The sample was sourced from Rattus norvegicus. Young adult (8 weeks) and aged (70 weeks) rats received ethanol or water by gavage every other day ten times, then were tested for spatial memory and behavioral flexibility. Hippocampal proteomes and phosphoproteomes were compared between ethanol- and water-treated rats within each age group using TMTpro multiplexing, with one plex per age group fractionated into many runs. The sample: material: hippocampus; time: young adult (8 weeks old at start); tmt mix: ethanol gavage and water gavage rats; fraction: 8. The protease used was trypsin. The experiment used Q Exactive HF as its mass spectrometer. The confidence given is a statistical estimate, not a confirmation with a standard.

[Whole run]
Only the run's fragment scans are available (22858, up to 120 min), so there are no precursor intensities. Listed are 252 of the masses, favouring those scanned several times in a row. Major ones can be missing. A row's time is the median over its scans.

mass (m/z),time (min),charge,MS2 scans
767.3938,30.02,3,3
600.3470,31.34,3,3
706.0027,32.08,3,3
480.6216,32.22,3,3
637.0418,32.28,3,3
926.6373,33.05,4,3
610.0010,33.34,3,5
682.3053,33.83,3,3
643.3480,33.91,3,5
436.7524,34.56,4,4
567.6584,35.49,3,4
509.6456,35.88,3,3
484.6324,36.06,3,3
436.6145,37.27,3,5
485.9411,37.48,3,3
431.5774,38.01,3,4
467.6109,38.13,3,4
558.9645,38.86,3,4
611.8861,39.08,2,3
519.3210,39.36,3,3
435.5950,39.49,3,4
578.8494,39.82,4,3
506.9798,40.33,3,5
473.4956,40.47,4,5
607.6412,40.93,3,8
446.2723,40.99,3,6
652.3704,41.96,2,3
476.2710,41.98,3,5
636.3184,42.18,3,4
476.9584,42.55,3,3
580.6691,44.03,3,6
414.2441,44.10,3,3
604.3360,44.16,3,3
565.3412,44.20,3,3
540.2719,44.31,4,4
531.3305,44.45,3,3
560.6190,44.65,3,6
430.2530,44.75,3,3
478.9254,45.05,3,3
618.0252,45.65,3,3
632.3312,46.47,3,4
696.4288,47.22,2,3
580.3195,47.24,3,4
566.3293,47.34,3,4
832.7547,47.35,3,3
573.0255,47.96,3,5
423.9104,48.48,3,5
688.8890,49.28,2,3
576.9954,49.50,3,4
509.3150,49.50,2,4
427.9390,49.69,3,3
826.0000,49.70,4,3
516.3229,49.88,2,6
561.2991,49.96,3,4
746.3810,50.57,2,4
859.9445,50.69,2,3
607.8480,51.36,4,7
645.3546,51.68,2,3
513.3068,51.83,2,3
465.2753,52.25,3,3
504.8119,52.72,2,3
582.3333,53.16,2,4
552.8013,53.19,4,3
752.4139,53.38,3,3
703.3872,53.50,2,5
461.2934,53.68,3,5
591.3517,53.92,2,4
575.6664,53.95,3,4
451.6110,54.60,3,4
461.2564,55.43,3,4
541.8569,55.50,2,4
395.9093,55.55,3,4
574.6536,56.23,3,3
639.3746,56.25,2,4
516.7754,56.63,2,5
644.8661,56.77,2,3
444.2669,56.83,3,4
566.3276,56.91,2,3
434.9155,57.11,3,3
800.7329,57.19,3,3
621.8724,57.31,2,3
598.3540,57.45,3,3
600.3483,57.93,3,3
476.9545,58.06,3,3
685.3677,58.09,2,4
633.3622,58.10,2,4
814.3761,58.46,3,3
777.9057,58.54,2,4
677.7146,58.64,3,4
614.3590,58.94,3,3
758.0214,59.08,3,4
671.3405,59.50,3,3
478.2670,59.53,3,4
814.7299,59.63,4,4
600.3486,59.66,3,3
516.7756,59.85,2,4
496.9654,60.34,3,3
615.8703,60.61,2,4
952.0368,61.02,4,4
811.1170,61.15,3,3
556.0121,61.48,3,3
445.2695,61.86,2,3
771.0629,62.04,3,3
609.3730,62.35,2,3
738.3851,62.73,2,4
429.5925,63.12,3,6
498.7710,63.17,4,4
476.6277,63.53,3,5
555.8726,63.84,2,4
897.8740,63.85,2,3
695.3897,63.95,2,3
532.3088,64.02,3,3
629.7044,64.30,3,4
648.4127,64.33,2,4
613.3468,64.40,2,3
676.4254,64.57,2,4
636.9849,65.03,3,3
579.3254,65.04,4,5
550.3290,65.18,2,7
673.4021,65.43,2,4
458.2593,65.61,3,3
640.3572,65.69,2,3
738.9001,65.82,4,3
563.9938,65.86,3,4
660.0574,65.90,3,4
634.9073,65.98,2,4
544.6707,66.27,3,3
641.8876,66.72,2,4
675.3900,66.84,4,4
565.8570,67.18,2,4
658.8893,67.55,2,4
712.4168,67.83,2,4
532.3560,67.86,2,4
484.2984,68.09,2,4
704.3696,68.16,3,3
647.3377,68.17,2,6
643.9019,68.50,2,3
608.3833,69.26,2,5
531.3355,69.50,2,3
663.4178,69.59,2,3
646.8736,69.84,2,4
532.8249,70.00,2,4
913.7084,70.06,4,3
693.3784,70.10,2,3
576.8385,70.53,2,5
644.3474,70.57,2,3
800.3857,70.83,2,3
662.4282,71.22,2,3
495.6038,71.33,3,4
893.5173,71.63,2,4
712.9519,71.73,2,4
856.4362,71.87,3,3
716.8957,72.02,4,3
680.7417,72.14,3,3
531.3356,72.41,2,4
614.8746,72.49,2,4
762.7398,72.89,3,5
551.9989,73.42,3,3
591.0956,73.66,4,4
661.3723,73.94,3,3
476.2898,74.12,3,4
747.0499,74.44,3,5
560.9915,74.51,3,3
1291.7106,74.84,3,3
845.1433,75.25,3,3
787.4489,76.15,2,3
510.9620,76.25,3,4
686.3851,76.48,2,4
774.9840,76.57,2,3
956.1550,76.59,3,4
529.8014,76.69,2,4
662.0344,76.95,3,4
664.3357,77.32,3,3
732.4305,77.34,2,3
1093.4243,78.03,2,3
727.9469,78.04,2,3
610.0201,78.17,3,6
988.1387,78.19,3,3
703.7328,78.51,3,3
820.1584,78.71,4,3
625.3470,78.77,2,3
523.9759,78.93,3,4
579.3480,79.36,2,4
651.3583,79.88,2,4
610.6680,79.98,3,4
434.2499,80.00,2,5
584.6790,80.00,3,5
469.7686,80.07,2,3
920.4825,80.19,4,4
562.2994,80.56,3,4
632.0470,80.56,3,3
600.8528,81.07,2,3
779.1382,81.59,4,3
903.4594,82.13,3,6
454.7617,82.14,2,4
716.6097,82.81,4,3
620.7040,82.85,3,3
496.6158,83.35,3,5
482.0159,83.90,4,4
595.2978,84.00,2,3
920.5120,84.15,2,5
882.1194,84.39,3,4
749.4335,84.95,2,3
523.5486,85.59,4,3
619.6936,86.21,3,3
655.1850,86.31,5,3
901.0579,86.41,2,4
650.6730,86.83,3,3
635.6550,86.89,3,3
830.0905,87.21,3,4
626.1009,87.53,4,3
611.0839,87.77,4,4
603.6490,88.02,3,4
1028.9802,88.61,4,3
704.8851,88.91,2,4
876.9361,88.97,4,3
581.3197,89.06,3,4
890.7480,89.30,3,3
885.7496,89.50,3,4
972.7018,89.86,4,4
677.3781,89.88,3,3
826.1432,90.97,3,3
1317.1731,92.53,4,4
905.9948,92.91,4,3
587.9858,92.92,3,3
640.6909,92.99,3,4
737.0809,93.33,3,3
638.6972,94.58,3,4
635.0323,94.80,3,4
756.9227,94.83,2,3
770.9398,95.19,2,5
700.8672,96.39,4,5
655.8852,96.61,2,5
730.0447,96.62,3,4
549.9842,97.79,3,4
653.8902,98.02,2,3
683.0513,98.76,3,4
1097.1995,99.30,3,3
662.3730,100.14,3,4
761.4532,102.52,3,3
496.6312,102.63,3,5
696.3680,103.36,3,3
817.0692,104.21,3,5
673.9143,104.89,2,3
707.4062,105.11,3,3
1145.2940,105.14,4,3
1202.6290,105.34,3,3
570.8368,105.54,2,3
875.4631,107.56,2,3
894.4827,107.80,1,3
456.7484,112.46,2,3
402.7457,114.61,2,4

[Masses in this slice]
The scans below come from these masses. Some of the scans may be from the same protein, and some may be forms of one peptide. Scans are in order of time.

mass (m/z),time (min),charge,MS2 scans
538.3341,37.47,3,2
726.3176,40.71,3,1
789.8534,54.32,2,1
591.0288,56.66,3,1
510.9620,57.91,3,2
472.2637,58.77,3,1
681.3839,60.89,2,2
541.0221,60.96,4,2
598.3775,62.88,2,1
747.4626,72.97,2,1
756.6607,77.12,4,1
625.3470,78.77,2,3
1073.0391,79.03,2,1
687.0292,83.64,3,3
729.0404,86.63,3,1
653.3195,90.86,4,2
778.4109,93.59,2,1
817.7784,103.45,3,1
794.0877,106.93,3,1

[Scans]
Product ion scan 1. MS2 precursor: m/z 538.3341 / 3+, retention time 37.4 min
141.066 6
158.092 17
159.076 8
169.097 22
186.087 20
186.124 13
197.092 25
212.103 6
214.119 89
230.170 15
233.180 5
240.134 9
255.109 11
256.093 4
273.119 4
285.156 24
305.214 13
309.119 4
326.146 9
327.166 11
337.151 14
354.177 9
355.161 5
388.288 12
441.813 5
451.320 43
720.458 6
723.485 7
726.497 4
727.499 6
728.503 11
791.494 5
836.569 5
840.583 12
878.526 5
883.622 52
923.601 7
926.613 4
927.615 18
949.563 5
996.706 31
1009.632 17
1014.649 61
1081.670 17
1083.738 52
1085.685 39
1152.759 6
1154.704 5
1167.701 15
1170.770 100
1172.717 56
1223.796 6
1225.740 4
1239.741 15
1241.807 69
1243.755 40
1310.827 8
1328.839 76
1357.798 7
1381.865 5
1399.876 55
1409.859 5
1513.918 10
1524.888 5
Peptide: VNASASSLK(tmtpro)K(tmtpro)
Assignment confidence: firm, 99%
From: Fascin (Fscn1, P85845)
Labelled peaks: y(5) at 1170.770, b(2) at 214.119, y(7) at 1328.839, y(6) at 1241.807, y(8) at 1399.876, y(4) at 1083.738, y(2) at 883.622, y(1) at 451.320, y(3) at 996.706, b(2)-NH3 at 197.092, b(3) at 285.156, int NA at 186.087, int NA-CO at 158.092, cleaved tag at 305.214, a(2) at 186.124, int NAS-H2O at 255.109, y(9) at 1513.918, b(4)-H2O at 354.177, int AS at 159.076, y(7)-H2O at 1310.827, int AS-H2O at 141.066, int SSLK(tmtpro) at 720.458, y(6)-H2O at 1223.796, y(5)-H2O at 1152.759, y(8)-H2O at 1381.865, b(4)-NH3 at 355.161, int NAS at 273.119

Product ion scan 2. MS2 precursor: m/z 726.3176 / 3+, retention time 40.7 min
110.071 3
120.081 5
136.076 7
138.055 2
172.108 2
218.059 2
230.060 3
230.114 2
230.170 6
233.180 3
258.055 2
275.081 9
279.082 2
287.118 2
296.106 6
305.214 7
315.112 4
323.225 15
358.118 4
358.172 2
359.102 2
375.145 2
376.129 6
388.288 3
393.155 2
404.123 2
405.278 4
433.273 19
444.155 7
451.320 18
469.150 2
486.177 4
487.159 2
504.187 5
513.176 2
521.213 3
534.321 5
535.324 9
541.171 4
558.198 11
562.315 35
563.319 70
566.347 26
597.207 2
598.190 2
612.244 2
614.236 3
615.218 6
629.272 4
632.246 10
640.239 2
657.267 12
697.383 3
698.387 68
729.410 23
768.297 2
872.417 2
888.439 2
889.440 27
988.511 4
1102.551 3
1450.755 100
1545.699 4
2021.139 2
Peptide: C(cam)NTQQPGC(cam)ENVC(cam)YDK(tmtpro)
Assignment confidence: firm, 99%
From: Gap junction alpha-1 protein (Gja1, P08050)
Labelled peaks: y(4) at 889.440, y(2) at 566.347, y(3) at 729.410, y(1) at 451.320, int PGC(cam)ENV at 657.267, int PGC(cam)EN at 558.198, b(5) at 632.246, b(2) at 275.081, cleaved tag at 305.214, int PGC(cam)E at 444.155, imm Y at 136.076, b(3) at 376.129, b(5)-NH3 at 615.218, b(4) at 504.187, y(10) at 1545.699, int PGC(cam) at 315.112, b(3)-H2O at 358.118, y(5) at 988.511, b(4)-H2O at 486.177, b(5)-H2O at 614.236, y(6) at 1102.551, b(3)-NH3 at 359.102, int C(cam)EN at 404.123, y(4)-NH3 at 872.417, int TQQ at 358.172, b(4)-NH3 at 487.159, b(2)-NH3 at 258.055

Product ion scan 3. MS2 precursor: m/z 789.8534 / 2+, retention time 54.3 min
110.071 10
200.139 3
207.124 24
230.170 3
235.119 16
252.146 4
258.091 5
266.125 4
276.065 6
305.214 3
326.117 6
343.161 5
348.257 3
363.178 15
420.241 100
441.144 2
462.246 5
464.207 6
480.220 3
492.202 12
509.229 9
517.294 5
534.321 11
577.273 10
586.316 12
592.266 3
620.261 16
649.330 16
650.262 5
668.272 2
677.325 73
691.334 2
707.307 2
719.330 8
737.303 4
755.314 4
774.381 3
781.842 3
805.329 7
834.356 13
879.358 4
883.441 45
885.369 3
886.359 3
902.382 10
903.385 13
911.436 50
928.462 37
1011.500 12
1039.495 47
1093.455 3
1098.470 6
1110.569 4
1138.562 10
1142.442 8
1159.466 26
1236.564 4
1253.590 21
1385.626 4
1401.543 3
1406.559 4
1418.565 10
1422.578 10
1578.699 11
Peptide: (tmtpro)-DPC(cam)PHQVDC(cam)F
Assignment confidence: firm, 99%
From: Gap junction alpha-1 protein (Gja1, P08050)
Labelled peaks: b(1) at 420.241, b(3) at 677.325, b(5) at 911.436, b(6) at 1039.495, a(5) at 883.441, y(9) at 1159.466, int PH-CO at 207.124, b(8) at 1253.590, a(3) at 649.330, int PC(cam)PHQ at 620.261, int PH at 235.119, int PHQ at 363.178, a(6) at 1011.500, int PC(cam)PH at 492.202, precursor at 1578.699, imm H at 110.071, b(7) at 1138.562, y(7) at 902.382, int PHQVD at 577.273, y(9)-NH3 at 1142.442, int PC(cam)PHQV at 719.330, y(6) at 805.329, int DC(cam) at 276.065, y(2) at 326.117, int PC(cam) at 258.091, int QVD at 343.161, y(5)-H2O at 650.262, b(2) at 517.294, int PHQV at 462.246, int HQ at 266.125, a(7) at 1110.569, int PHQVDC(cam) at 737.303, b(8)-NH3 at 1236.564, b(4) at 774.381, cleaved tag at 305.214, int HQVD at 480.220, b(9)++ at 707.307, y(5) at 668.272, y(3) at 441.144

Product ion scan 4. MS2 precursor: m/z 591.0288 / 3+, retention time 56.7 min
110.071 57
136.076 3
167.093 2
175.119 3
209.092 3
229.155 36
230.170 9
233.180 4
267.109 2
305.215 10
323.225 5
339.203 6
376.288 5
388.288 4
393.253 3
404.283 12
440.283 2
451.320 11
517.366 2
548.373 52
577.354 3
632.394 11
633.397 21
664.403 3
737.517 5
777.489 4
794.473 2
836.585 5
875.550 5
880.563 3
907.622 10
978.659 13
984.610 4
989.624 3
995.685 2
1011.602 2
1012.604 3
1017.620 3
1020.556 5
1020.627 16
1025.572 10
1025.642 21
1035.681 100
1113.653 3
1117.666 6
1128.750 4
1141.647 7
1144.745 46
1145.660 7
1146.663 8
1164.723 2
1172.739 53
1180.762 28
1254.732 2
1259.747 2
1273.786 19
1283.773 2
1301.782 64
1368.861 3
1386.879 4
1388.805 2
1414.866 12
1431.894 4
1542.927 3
Peptide: (tmtpro)-K(tmtpro)VAAGHELQPL
Assignment confidence: firm, 99%
From: Gap junction alpha-1 protein (Gja1, P08050)
Labelled peaks: b(5) at 1035.681, b(7) at 1301.782, imm H at 110.071, b(6) at 1172.739, a(6) at 1144.745, y(2) at 229.155, a(7) at 1273.786, b(4) at 978.659, b(8) at 1414.866, b(3) at 907.622, cleaved tag at 305.215, y(3)-H2O at 339.203, b(2) at 836.585, b(1) at 737.517, a(8) at 1386.879, b(9) at 1542.927, int HE at 267.109, b(7)-H2O at 1283.773

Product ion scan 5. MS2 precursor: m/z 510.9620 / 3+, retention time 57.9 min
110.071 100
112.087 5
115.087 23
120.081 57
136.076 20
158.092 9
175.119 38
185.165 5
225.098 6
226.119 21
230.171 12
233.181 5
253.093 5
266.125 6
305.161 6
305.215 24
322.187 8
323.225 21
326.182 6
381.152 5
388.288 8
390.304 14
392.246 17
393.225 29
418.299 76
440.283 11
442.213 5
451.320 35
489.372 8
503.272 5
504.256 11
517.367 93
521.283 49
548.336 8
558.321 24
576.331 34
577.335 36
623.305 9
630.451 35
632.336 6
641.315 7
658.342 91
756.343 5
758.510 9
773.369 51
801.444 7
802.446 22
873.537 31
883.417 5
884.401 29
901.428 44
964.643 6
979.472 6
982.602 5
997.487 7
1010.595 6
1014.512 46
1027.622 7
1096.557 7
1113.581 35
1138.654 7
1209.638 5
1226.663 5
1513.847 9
Peptide: (tmtpro)-LVLQDHQAFR
Assignment confidence: firm, 99%
From: Snf2-related CREBBP activator protein (Srcap, A0A8I5ZYJ1)
Labelled peaks: imm H at 110.071, b(2) at 517.367, y(5) at 658.342, b(1) at 418.299, imm F at 120.081, y(6) at 773.369, y(4) at 521.283, y(8) at 1014.512, y(7) at 901.428, y(1) at 175.119, y(9) at 1113.581, b(3) at 630.451, b(5) at 873.537, y(7)-NH3 at 884.401, y(3) at 393.225, cleaved tag at 305.215, a(1) at 390.304, y(4)-NH3 at 504.256, b(4) at 758.510, y(1)-NH3 at 158.092, a(2) at 489.372, y(2) at 322.187, y(8)-NH3 at 997.487, y(5)-NH3 at 641.315, b(7) at 1138.654, y(9)-NH3 at 1096.557, b(6) at 1010.595, int DH-CO at 225.098, int HQ at 266.125, y(2)-NH3 at 305.161, int QDH at 381.152, int DH at 253.093, y(7)-H2O at 883.417, y(6)-NH3 at 756.343, y(7)-H2O++ at 442.213, imm R-NH3 at 112.087, y(4)-H2O at 503.272, a(6) at 982.602

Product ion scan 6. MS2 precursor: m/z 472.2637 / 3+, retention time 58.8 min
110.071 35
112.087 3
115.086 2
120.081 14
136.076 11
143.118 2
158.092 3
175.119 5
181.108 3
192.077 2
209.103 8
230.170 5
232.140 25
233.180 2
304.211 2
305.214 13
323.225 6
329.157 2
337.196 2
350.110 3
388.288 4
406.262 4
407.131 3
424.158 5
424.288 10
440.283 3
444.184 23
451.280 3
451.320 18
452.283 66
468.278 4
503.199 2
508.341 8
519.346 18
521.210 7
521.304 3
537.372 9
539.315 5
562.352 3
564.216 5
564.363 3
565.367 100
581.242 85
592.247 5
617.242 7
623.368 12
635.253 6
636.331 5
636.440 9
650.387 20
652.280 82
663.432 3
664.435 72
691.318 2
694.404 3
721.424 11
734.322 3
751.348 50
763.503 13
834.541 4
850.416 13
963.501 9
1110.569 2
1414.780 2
Peptide: (tmtpro)-FLVVAHDD(-h2o)GR
Assignment confidence: fair, 70%
Lower-ranked matches: (tmtpro)-FLVVAHD(-h2o)DGR [speculative, 20%]
From: Fascin (Fscn1, P85845)
Labelled peaks for the first candidate: b(2) at 565.367, y(5) at 581.242, y(6) at 652.280, b(3) at 664.435, b(1) at 452.283, y(7) at 751.348, imm H at 110.071, y(2) at 232.140, y(4) at 444.184, imm F at 120.081, y(8) at 850.416, b(4) at 763.503, cleaved tag at 305.214, a(1) at 424.288, a(2) at 537.372, a(3) at 636.440, y(9) at 963.501, int AH at 209.103, y(6)-NH3 at 635.253, y(1) at 175.119, y(5)-NH3 at 564.216, b(5) at 834.541, y(1)-NH3 at 158.092, int HDD(-h2o)G at 407.131, y(7)-NH3 at 734.322, int AH-CO at 181.108, imm R-NH3 at 112.087, int HDD(-h2o) at 350.110, y(3) at 329.157, precursor at 1414.780

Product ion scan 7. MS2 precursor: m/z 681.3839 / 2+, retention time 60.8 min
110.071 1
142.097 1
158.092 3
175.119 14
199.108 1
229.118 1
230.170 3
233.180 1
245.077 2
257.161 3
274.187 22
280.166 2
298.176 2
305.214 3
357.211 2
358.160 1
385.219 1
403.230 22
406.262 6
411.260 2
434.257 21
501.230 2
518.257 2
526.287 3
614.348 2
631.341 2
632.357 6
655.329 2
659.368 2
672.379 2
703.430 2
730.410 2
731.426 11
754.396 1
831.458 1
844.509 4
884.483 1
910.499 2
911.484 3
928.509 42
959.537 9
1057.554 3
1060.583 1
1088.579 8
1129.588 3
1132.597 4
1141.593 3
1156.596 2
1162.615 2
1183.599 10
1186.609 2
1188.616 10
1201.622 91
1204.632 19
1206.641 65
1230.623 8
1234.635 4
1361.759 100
Peptide: (tmtpro)-EPTVIDEVR
Assignment confidence: firm, 99%
From: Tubulin alpha-1A chain (Tuba1a, P68370) (or a close relative)
Labelled peaks: precursor at 1361.759, y(8) at 928.509, y(2) at 274.187, y(3) at 403.230, b(1) at 434.257, y(1) at 175.119, b(4) at 731.426, b(6) at 959.537, b(7) at 1088.579, b(3) at 632.357, a(1) at 406.262, b(5) at 844.509, y(8)-NH3 at 911.484, cleaved tag at 305.214, int PTVID at 526.287, y(2)-NH3 at 257.161, y(1)-NH3 at 158.092, y(4) at 518.257, int PTV at 298.176, b(3)-H2O at 614.348, y(6) at 730.410, y(8)-H2O at 910.499, precursor-H2O++ at 672.379, int PTV-H2O at 280.166, y(5) at 631.341, a(4) at 703.430, int PTVI at 411.260, int PTVIDE at 655.329, y(4)-NH3 at 501.230, y(7) at 831.458, y(3)-H2O at 385.219, int IDE at 358.160, a(7) at 1060.583

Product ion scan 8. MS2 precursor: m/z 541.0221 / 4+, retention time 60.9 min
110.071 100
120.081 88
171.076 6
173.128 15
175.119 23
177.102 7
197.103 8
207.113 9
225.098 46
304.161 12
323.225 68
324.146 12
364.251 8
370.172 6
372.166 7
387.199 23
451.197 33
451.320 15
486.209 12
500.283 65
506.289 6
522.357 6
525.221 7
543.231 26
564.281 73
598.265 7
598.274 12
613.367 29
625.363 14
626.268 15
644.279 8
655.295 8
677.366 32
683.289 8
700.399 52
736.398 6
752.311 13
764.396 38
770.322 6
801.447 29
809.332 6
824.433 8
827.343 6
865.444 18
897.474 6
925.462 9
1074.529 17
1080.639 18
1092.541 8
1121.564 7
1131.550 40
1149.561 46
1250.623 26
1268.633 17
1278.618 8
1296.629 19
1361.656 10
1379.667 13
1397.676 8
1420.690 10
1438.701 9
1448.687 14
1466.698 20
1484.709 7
Peptide: (tmtpro)-HSFGGGTGSGFTSLLM(ox)ER
Assignment confidence: firm, 99%
From: Tubulin alpha-1A chain (Tuba1a, P68370) (or a close relative)
Labelled peaks: imm H at 110.071, imm F at 120.081, y(4) at 564.281, y(4)-CH4SO at 500.283, y(6)-CH4SO at 700.399, b(10) at 1149.561, b(10)-H2O at 1131.550, y(6) at 764.396, y(3) at 451.197, y(5) at 677.366, y(7)-CH4SO at 801.447, y(5)-CH4SO at 613.367, y(1) at 175.119, y(3)-CH4SO at 387.199, b(13)-H2O at 1466.698, b(11) at 1296.629, y(7) at 865.444, b(9)-H2O at 1074.529, a(11) at 1268.633, b(12)-H2O at 1379.667, y(2) at 304.161, b(11)-H2O at 1278.618, b(9) at 1092.541, b(12) at 1397.676, a(10) at 1121.564, b(13) at 1484.709

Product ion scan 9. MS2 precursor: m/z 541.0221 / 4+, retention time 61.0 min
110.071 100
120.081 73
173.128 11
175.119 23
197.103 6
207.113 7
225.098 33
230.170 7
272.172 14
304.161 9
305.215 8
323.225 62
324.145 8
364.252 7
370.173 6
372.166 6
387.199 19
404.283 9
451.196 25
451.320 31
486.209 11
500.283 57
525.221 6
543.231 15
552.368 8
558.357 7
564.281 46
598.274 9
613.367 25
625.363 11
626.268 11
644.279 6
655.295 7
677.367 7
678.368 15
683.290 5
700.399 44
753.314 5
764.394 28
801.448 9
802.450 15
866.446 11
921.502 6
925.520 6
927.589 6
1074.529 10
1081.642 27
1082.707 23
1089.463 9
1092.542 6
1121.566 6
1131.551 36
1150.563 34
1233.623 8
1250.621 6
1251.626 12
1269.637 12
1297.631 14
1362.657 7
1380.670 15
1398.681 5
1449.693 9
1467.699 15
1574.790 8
The same precursor as scan 8 and at about the same time. Shared peaks include scan 8's b(9), y(1), y(2), y(3), y(4), y(5) and y(6).
Peptide: (tmtpro)-HSFGGGTGSGFTSLLM(ox)ER
Assignment confidence: good, 90%
From: Tubulin alpha-1A chain (Tuba1a, P68370) (or a close relative)
Labelled peaks: imm H at 110.071, imm F at 120.081, y(4)-CH4SO at 500.283, y(4) at 564.281, y(6)-CH4SO at 700.399, b(10)-H2O at 1131.551, y(6) at 764.394, y(5)-CH4SO at 613.367, y(3) at 451.196, y(1) at 175.119, y(3)-CH4SO at 387.199, y(15)-H2O at 1467.699, b(9)-H2O at 1074.529, y(2) at 304.161, y(7)-CH4SO at 801.448, cleaved tag at 305.215, y(5) at 677.367, b(9) at 1092.542

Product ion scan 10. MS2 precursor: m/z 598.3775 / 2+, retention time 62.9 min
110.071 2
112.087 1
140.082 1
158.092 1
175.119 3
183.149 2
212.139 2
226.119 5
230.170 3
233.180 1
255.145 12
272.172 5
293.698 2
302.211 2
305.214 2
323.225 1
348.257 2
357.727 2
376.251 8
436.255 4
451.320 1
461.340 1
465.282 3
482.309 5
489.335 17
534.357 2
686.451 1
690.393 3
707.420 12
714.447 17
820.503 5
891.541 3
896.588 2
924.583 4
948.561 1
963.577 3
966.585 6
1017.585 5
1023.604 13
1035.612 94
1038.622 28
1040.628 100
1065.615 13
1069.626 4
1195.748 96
Peptide: (tmtpro)-ALPQPLPR
Assignment confidence: firm, 99%
From: RCG60860 (Ado, A6JKV8)
Labelled peaks: precursor at 1195.748, b(4) at 714.447, b(2) at 489.335, y(6) at 707.420, y(2)-NH3 at 255.145, b(1) at 376.251, y(2) at 272.172, y(7) at 820.503, y(4) at 482.309, b(6) at 924.583, y(6)-NH3 at 690.393, y(1) at 175.119, y(4)-NH3 at 465.282, a(1) at 348.257, a(6) at 896.588, cleaved tag at 305.214, a(4) at 686.451, a(2) at 461.340, imm R-NH3 at 112.087, y(1)-NH3 at 158.092

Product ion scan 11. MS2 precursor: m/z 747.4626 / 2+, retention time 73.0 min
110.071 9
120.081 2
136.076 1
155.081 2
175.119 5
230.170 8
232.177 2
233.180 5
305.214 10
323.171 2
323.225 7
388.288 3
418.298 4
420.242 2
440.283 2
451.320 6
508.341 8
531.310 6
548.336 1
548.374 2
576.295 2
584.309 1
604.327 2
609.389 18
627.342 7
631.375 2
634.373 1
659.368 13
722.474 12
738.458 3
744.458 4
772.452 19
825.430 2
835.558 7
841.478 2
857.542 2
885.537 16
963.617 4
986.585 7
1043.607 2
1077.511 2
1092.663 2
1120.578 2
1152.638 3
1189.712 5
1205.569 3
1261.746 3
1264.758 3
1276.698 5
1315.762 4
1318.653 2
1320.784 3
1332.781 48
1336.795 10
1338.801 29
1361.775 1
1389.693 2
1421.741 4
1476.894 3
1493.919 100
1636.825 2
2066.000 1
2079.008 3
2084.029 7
Peptide: (tmtpro)-PEQLITGK(tmtpro)
Assignment confidence: firm, 99%
From: Tubulin alpha-1A chain (Tuba1a, P68370) (or a close relative)
Labelled peaks: precursor at 1493.919, b(4) at 772.452, y(3) at 609.389, b(5) at 885.537, b(3) at 659.368, y(4) at 722.474, cleaved tag at 305.214, y(2) at 508.341, b(6) at 986.585, y(5) at 835.558, b(2) at 531.310, y(1) at 451.320, y(6) at 963.617, a(4) at 744.458, precursor-H2O++ at 738.458, a(3) at 631.375, a(5) at 857.542, y(7) at 1092.663, b(7) at 1043.607

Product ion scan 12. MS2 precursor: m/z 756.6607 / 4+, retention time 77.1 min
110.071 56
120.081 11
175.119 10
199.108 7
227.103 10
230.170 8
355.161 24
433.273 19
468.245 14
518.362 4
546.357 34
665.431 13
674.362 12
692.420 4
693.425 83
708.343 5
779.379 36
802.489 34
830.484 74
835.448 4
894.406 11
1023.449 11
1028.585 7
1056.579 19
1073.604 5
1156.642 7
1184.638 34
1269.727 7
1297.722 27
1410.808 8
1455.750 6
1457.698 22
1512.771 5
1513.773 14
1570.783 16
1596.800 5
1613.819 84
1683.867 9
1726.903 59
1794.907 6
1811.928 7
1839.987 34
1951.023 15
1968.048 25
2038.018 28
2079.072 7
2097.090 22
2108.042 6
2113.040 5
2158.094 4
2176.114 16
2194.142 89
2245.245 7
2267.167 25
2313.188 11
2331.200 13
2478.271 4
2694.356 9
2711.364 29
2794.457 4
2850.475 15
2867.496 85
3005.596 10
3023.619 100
Peptide: (tmtpro)-QLFHPEQLITGK(tmtpro)EDAANNYAR
Assignment confidence: firm, 99%
From: Tubulin alpha-1A chain (Tuba1a, P68370) (or a close relative)
Labelled peaks: precursor at 3023.619, y(17) at 2194.142, y(12) at 1613.819, b(3) at 693.425, b(4) at 830.484, y(13) at 1726.903, imm H at 110.071, y(7) at 779.379, b(7) at 1184.638, a(4) at 802.489, b(2) at 546.357, y(14) at 1839.987, b(8) at 1297.722, y(15) at 1968.048, int PEQ at 355.161, y(16) at 2097.090, b(1) at 433.273, b(6) at 1056.579, y(17)-H2O at 2176.114, y(15)-NH3 at 1951.023, int PEQL at 468.245, y(18) at 2331.200, a(3) at 665.431, y(9) at 1023.449, imm F at 120.081, y(8) at 894.406, y(18)-H2O at 2313.188, int PE at 227.103, y(1) at 175.119, b(9) at 1410.808, a(7) at 1156.642, a(6) at 1028.585, b(14) at 2245.245, y(16)-H2O at 2079.072, int PE-CO at 199.108, a(8) at 1269.727, y(10) at 1455.750, y(11) at 1512.771, y(12)-NH3 at 1596.800, y(6) at 708.343, a(2) at 518.362, y(19) at 2478.271

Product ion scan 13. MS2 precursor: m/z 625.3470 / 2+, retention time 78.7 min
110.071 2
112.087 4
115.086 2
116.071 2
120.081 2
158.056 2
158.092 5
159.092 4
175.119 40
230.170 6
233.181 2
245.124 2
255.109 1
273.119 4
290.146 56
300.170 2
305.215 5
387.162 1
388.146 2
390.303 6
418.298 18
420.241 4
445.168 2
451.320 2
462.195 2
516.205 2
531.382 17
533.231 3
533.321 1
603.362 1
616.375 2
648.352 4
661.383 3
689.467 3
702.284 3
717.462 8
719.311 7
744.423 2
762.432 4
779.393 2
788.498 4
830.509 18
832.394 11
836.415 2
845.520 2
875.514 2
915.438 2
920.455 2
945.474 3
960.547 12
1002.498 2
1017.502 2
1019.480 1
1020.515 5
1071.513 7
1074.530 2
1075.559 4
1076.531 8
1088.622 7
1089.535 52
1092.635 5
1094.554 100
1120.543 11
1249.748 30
Peptide: (tmtpro)-LLWAGDDR
Assignment confidence: firm, 99%
From: WD repeat domain 13 (Wdr13, G3V6Q3)
Labelled peaks: y(2) at 290.146, y(1) at 175.119, b(1) at 418.298, b(2) at 531.382, b(6) at 960.547, y(7) at 832.394, b(3) at 717.462, y(6) at 719.311, a(1) at 390.303, cleaved tag at 305.215, y(1)-NH3 at 158.092, b(4) at 788.498, y(2)-NH3 at 273.119, imm W at 159.092, imm R-NH3 at 112.087, y(5) at 533.231, y(6)-NH3 at 702.284, a(3) at 689.467, y(4)-NH3 at 445.168, y(4) at 462.195, b(5) at 845.520, y(5)-NH3 at 516.205, y(3)-NH3 at 388.146, int LW at 300.170, y(3)-H2O at 387.162

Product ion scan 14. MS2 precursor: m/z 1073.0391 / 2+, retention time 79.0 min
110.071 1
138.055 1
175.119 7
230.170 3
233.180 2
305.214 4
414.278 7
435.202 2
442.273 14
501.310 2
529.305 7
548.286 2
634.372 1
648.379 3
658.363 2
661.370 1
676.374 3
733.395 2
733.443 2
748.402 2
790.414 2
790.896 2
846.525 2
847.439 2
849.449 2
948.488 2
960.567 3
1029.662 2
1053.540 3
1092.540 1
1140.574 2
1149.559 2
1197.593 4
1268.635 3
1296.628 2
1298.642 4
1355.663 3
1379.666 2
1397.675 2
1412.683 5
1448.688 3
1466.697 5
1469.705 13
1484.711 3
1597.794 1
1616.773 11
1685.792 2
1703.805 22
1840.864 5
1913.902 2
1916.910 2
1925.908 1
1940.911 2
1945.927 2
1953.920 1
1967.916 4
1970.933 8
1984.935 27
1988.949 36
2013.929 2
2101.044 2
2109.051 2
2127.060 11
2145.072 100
Against scan 8, the neutral mass is about 16.00 Da lighter. Recurring here: scan 8's b(9), b(10), b(11), b(12), b(13) and y(1). Moved by the same mass: scan 8's y(3) to 435.202, y(4) to 548.286, y(5) to 661.370, y(6) to 748.402, y(7) to 849.449.
Peptide: (tmtpro)-HSFGGGTGSGFTSLLMER
Assignment confidence: firm, 99%
From: Tubulin alpha-1A chain (Tuba1a, P68370) (or a close relative)
Labelled peaks: precursor at 2145.072, y(17) at 1703.805, b(1) at 442.273, y(15) at 1469.705, y(16) at 1616.773, y(1) at 175.119, a(1) at 414.278, b(2) at 529.305, y(14) at 1412.683, b(13)-H2O at 1466.697, y(11) at 1197.593, cleaved tag at 305.214, y(12) at 1298.642, y(13) at 1355.663, b(3) at 676.374, y(9) at 1053.540, b(13) at 1484.711, a(11) at 1268.635, a(3) at 648.379, b(10) at 1149.559, b(12)-H2O at 1379.666, y(17)-H2O at 1685.792, y(6) at 748.402, b(4) at 733.395, y(4) at 548.286, b(12) at 1397.675, y(7) at 849.449, y(3) at 435.202, b(5) at 790.414, b(3)-H2O at 658.363, b(6) at 847.439, b(11) at 1296.628, y(10) at 1140.574, b(7) at 948.488, a(2) at 501.310, b(9) at 1092.540, y(5) at 661.370, b(14) at 1597.794, imm H at 110.071

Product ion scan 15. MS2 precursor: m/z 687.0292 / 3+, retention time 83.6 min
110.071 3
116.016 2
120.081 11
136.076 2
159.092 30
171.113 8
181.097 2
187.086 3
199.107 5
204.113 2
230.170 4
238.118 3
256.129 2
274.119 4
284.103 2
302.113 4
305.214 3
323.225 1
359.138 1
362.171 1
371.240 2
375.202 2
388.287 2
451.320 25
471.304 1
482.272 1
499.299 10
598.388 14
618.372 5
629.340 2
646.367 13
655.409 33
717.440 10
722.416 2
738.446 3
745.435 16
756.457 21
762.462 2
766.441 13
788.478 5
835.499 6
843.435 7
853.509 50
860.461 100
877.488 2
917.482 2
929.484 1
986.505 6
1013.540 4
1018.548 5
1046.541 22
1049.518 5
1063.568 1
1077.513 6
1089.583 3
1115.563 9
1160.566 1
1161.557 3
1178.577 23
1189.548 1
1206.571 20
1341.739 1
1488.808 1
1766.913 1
Peptide: RTIQFVDWC(cam)PTGFK(tmtpro)
Assignment confidence: firm, 99%
From: Tubulin alpha-1A chain (Tuba1a, P68370) (or a close relative)
Labelled peaks: b(7) at 860.461, y(5) at 853.509, y(3) at 655.409, imm W at 159.092, y(1) at 451.320, a(9) at 1178.577, b(8) at 1046.541, y(4) at 756.457, b(9) at 1206.571, b(6) at 745.435, y(2) at 598.388, b(5) at 646.367, imm F at 120.081, a(6) at 717.440, b(4) at 499.299, int PT-CO at 171.113, b(7)-NH3 at 843.435, y(5)-H2O at 835.499, a(5) at 618.372, int PT at 199.107, a(8) at 1018.548, int DW-CO at 274.119, int DW at 302.113, y(6) at 1013.540, y(4)-H2O at 738.446, int PTG-H2O at 238.118, cleaved tag at 305.214, int QFV at 375.202, b(3) at 371.240, int PTG at 256.129, int PT-H2O at 181.097, b(5)-NH3 at 629.340, int FVD at 362.171, a(4) at 471.304, b(9)-NH3 at 1189.548, b(4)-NH3 at 482.272, int C(cam)PT at 359.138

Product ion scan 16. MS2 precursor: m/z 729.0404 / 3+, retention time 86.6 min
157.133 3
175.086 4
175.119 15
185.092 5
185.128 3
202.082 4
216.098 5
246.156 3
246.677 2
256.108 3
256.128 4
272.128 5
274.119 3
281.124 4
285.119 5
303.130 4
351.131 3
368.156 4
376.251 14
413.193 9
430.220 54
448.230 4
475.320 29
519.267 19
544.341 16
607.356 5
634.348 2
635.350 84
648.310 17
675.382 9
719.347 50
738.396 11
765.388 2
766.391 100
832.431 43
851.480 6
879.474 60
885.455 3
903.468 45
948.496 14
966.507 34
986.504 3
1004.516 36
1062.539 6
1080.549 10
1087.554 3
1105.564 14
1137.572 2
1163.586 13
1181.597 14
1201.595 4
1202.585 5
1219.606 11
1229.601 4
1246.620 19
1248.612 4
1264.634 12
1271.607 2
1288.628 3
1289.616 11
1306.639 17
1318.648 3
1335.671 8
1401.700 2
Peptide: (tmtpro)-AVC(cam)MLSNTTAIAEAW(ox)AR
Assignment confidence: good, 90%
From: Tubulin alpha-1A chain (Tuba1a, P68370) (or a close relative)
Labelled peaks: b(4) at 766.391, b(3) at 635.350, b(5) at 879.474, y(3)-H2O at 430.220, y(6) at 719.347, y(8) at 903.468, y(7) at 832.431, y(9) at 1004.516, b(6) at 966.507, b(2) at 475.320, y(4) at 519.267, y(12) at 1306.639, y(5) at 648.310, y(1) at 175.119, b(8) at 1181.597, b(1) at 376.251, b(6)-H2O at 948.496, y(10) at 1105.564, b(8)-H2O at 1163.586, b(9)-H2O at 1264.634, y(11) at 1219.606, a(4) at 738.396, y(12)-NH3 at 1289.616, b(7) at 1080.549, b(10)-H2O at 1335.671, a(5) at 851.480, b(7)-H2O at 1062.539, int NT at 216.098, a(3) at 607.356, y(11)-NH3 at 1202.585, int SNT-H2O at 285.119, y(3) at 448.230, int SN at 202.082, int SNT at 303.130, y(11)-H2O at 1201.595, y(12)-H2O at 1288.628, y(9)-H2O at 986.504, int AW(ox) at 274.119, y(2) at 246.156, int AI-CO at 157.133, int AI at 185.128, y(10)-H2O at 1087.554, y(8)-H2O at 885.455, y(13)-H2O at 1401.700

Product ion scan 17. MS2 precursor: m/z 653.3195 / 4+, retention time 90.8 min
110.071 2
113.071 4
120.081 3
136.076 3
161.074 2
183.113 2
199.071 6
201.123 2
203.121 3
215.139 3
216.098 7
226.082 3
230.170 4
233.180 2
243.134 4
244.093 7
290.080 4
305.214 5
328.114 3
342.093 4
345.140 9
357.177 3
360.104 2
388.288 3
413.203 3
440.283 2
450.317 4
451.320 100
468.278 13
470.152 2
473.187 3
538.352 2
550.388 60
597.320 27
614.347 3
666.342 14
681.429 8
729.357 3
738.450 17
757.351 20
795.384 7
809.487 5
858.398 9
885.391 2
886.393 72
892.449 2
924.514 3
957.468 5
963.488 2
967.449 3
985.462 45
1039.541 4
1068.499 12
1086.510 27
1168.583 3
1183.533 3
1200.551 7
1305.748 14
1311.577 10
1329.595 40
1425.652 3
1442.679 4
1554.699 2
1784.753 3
Peptide: (tmtpro)-YEC(cam)EVTNELEDDAGMVK(tmtpro)
Assignment confidence: firm, 99%
From: Hyaluronan and proteoglycan link protein 4 (Hapln4, A0ABK0LGA2)
Labelled peaks: y(1) at 451.320, b(4) at 886.393, y(2) at 550.388, b(5) at 985.462, b(8) at 1329.595, b(2) at 597.320, b(6) at 1086.510, b(3) at 757.351, y(4) at 738.450, b(1) at 468.278, b(6)-H2O at 1068.499, b(8)-H2O at 1311.577, int TNE at 345.140, a(4) at 858.398, y(3) at 681.429, int TN at 216.098, int NE at 244.093, b(7) at 1200.551, a(5) at 957.468, y(5) at 809.487, cleaved tag at 305.214, y(7) at 1039.541, b(9) at 1442.679, int EDD-H2O at 342.093, int EC(cam) at 290.080, int EL at 243.134, a(3) at 729.357, y(8) at 1168.583, b(5)-H2O at 967.449, int LEDD at 473.187, b(7)-NH3 at 1183.533, b(9)-NH3 at 1425.652, int NEL at 357.177, b(12)-NH3 at 1784.753, y(6) at 924.514, int EL-CO at 215.139, imm Y at 136.076, int NE-H2O at 226.082, a(1) at 440.283, int EDD at 360.104, int VT-H2O at 183.113, int VT at 201.123, b(10)-NH3 at 1554.699

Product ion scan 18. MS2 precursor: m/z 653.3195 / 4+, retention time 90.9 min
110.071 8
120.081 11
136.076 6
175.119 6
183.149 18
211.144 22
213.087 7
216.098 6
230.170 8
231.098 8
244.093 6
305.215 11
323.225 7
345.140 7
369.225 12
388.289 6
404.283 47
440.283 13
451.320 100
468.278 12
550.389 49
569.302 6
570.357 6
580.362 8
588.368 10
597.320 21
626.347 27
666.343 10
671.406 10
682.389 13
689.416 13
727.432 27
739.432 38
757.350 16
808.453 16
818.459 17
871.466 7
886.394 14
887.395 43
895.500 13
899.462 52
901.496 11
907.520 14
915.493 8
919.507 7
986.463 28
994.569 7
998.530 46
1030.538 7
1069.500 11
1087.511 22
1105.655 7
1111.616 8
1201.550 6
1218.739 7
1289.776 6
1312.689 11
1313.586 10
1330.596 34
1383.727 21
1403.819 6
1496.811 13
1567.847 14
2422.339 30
The same precursor as scan 17 and at about the same time. Recurring here: that scan's b(1), b(2), b(3), b(4), y(1) and y(2).
Peptide: (tmtpro)-YEC(cam)EVTNELEDDAGMVK(tmtpro)
Assignment confidence: good, 90%
From: Hyaluronan and proteoglycan link protein 4 (Hapln4, A0ABK0LGA2)
Labelled peaks: y(1) at 451.320, y(2) at 550.389, b(2) at 597.320, b(3) at 757.350, b(4) at 886.394, a(1) at 440.283, b(1) at 468.278, cleaved tag at 305.215, int TNE at 345.140, imm Y at 136.076, int DAG at 244.093

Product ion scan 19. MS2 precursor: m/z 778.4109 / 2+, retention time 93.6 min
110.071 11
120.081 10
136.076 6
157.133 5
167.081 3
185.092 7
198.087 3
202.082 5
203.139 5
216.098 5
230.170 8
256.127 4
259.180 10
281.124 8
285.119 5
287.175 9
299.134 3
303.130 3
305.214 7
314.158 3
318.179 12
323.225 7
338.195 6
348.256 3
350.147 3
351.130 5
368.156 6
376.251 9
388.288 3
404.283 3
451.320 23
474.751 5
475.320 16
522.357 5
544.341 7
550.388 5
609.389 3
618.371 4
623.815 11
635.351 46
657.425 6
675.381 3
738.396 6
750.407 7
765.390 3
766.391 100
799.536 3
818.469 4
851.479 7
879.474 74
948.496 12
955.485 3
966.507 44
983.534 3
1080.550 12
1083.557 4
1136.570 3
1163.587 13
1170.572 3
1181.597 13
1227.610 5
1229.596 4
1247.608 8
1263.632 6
Against scan 16, this peptide measures about 629.29 Da lighter. The peaks in common include scan 16's b(1), b(2), b(3), b(4), b(5), b(6), b(7) and b(8). Moved by the same mass: scan 16's y(7) to 203.139 (y(2) here).
Peptide: (tmtpro)-AVC(cam)MLSNTTAIA
Assignment confidence: firm, 99%
From: Tubulin alpha-1A chain (Tuba1a, P68370) (or a close relative)
Labelled peaks: b(4) at 766.391, b(5) at 879.474, b(3) at 635.351, b(6) at 966.507, b(2) at 475.320, b(8)-H2O at 1163.587, b(8) at 1181.597, b(7) at 1080.550, b(6)-H2O at 948.496, b(1) at 376.251, a(5) at 851.479, cleaved tag at 305.214, a(4) at 738.396, int SN at 202.082, int SNT-H2O at 285.119, y(2) at 203.139, int NT at 216.098, int SNT at 303.130, a(1) at 348.256, int NT-H2O at 198.087

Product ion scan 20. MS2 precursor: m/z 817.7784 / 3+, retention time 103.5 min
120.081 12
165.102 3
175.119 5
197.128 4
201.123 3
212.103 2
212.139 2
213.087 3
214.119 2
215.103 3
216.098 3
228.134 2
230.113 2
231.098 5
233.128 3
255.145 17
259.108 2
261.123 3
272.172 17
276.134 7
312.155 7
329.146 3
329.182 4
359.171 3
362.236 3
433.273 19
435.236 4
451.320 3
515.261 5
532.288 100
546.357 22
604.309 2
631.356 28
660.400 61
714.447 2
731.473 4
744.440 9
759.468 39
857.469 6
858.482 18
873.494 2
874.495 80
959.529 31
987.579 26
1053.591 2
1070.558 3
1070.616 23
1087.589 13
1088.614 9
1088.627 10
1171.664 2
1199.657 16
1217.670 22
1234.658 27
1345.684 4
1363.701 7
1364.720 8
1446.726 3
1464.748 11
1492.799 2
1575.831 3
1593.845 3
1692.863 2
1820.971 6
Peptide: (tmtpro)-GALNVDLTEFQTNLVPYPR
Assignment confidence: firm, 99%
From: Tubulin alpha-1A chain (Tuba1a, P68370) (or a close relative)
Labelled peaks: y(4) at 532.288, b(6) at 874.495, b(4) at 660.400, b(5) at 759.468, y(8) at 959.529, y(5) at 631.356, y(10) at 1234.658, b(7) at 987.579, b(8)-H2O at 1070.616, b(9) at 1217.670, b(3) at 546.357, b(2) at 433.273, y(7) at 858.482, y(2)-NH3 at 255.145, y(2) at 272.172, b(9)-H2O at 1199.657, y(9) at 1087.589, imm F at 120.081, y(12) at 1464.748, b(8) at 1088.627, y(6) at 744.440, y(11) at 1363.701, int FQ at 276.134, b(14) at 1820.971, b(6)-NH3 at 857.469, y(1) at 175.119, y(4)-NH3 at 515.261, int TE at 231.098, y(11)-H2O at 1345.684, int TNL at 329.182, int VP at 197.128, y(3) at 435.236, a(5) at 731.473, int NVD at 329.146, int TE-H2O at 213.087, int TN at 216.098, int VD at 215.103, y(9)-NH3 at 1070.558, y(12)-H2O at 1446.726, b(1) at 362.236, b(12) at 1593.845, int PY at 261.123, b(12)-H2O at 1575.831, int PY-CO at 233.128, int QT-H2O at 212.103, b(11) at 1492.799, int LN at 228.134, y(14) at 1692.863, int QT at 230.113, int NV at 214.119

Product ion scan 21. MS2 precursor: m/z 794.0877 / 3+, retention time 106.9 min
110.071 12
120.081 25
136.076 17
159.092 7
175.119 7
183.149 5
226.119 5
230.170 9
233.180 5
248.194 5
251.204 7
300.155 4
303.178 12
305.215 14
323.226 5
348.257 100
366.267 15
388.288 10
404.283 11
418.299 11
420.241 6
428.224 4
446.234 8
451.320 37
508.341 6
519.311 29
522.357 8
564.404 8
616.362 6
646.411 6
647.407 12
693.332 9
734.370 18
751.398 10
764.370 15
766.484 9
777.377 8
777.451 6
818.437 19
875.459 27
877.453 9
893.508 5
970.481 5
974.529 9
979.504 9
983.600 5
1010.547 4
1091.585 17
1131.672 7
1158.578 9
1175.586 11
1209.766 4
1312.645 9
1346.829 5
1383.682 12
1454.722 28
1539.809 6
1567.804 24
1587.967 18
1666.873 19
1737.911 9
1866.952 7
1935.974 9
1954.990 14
Peptide: (tmtpro)-DVPW(ox)GVDSLITLAFQDQR
Assignment confidence: fair, 75%
Lower-ranked matches: something else [speculative, 25%]
From: Fascin (Fscn1, P85845), if the peptide is right
Labelled peaks: b(2) at 519.311, b(5) at 875.459, imm F at 120.081, b(4) at 818.437, y(9) at 1091.585, y(6) at 764.370, cleaved tag at 305.215, y(2) at 303.178, y(5) at 693.332, b(8)-H2O at 1158.578, y(7) at 877.453, b(6) at 974.529, imm W at 159.092, y(1) at 175.119, b(1) at 420.241, b(3) at 616.362

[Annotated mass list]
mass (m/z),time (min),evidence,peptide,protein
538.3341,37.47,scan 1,VNASASSLK(tmtpro)K(tmtpro),Fscn1
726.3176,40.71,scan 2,C(cam)NTQQPGC(cam)ENVC(cam)YDK(tmtpro),Gja1
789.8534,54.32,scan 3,(tmtpro)-DPC(cam)PHQVDC(cam)F,Gja1
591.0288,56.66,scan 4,(tmtpro)-K(tmtpro)VAAGHELQPL,Gja1
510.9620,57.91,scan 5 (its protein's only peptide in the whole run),(tmtpro)-LVLQDHQAFR,Srcap (rests on one peptide)
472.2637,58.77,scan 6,(tmtpro)-FLVVAHDD(-h2o)GR (site uncertain),Fscn1
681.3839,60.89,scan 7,(tmtpro)-EPTVIDEVR,Tuba1a (or a close relative)
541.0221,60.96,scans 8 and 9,(tmtpro)-HSFGGGTGSGFTSLLM(ox)ER,Tuba1a (or a close relative)
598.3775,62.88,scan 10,(tmtpro)-ALPQPLPR,Ado
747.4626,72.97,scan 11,(tmtpro)-PEQLITGK(tmtpro),Tuba1a (or a close relative)
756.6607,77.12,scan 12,(tmtpro)-QLFHPEQLITGK(tmtpro)EDAANNYAR,Tuba1a (or a close relative)
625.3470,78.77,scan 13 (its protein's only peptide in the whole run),(tmtpro)-LLWAGDDR,Wdr13 (rests on one peptide)
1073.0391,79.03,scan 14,(tmtpro)-HSFGGGTGSGFTSLLMER,Tuba1a (or a close relative)
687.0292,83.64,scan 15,RTIQFVDWC(cam)PTGFK(tmtpro),Tuba1a (or a close relative)
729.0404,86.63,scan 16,(tmtpro)-AVC(cam)MLSNTTAIAEAW(ox)AR,Tuba1a (or a close relative)
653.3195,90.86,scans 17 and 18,(tmtpro)-YEC(cam)EVTNELEDDAGMVK(tmtpro),Hapln4
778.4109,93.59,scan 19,(tmtpro)-AVC(cam)MLSNTTAIA,Tuba1a (or a close relative)
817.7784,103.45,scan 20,(tmtpro)-GALNVDLTEFQTNLVPYPR,Tuba1a (or a close relative)
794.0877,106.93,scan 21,(tmtpro)-DVPW(ox)GVDSLITLAFQDQR (uncertain),"Fscn1, if the peptide is right"

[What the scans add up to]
- Scans 1 and 6: 2 peptides of Fascin (Fscn1, P85845). These scans cover residues 33-42 and 91-100 of its 493 residues. Scan 21 may belong here too.
- Scans 2, 3 and 4: 3 peptides of Gap junction alpha-1 protein (Gja1, P08050). These scans cover residues 54-68, 190-199 and 346-356 of its 382 residues.
- Scans 7, 8, 9, 11, 12, 14, 15, 16, 19 and 20: 8 peptides of Tubulin alpha-1A chain (Tuba1a, P68370). These scans cover residues 71-79, 85-105, 139-156, 246-264, 339-352 and 374-390 of its 451 residues. Each could also come from a close relative.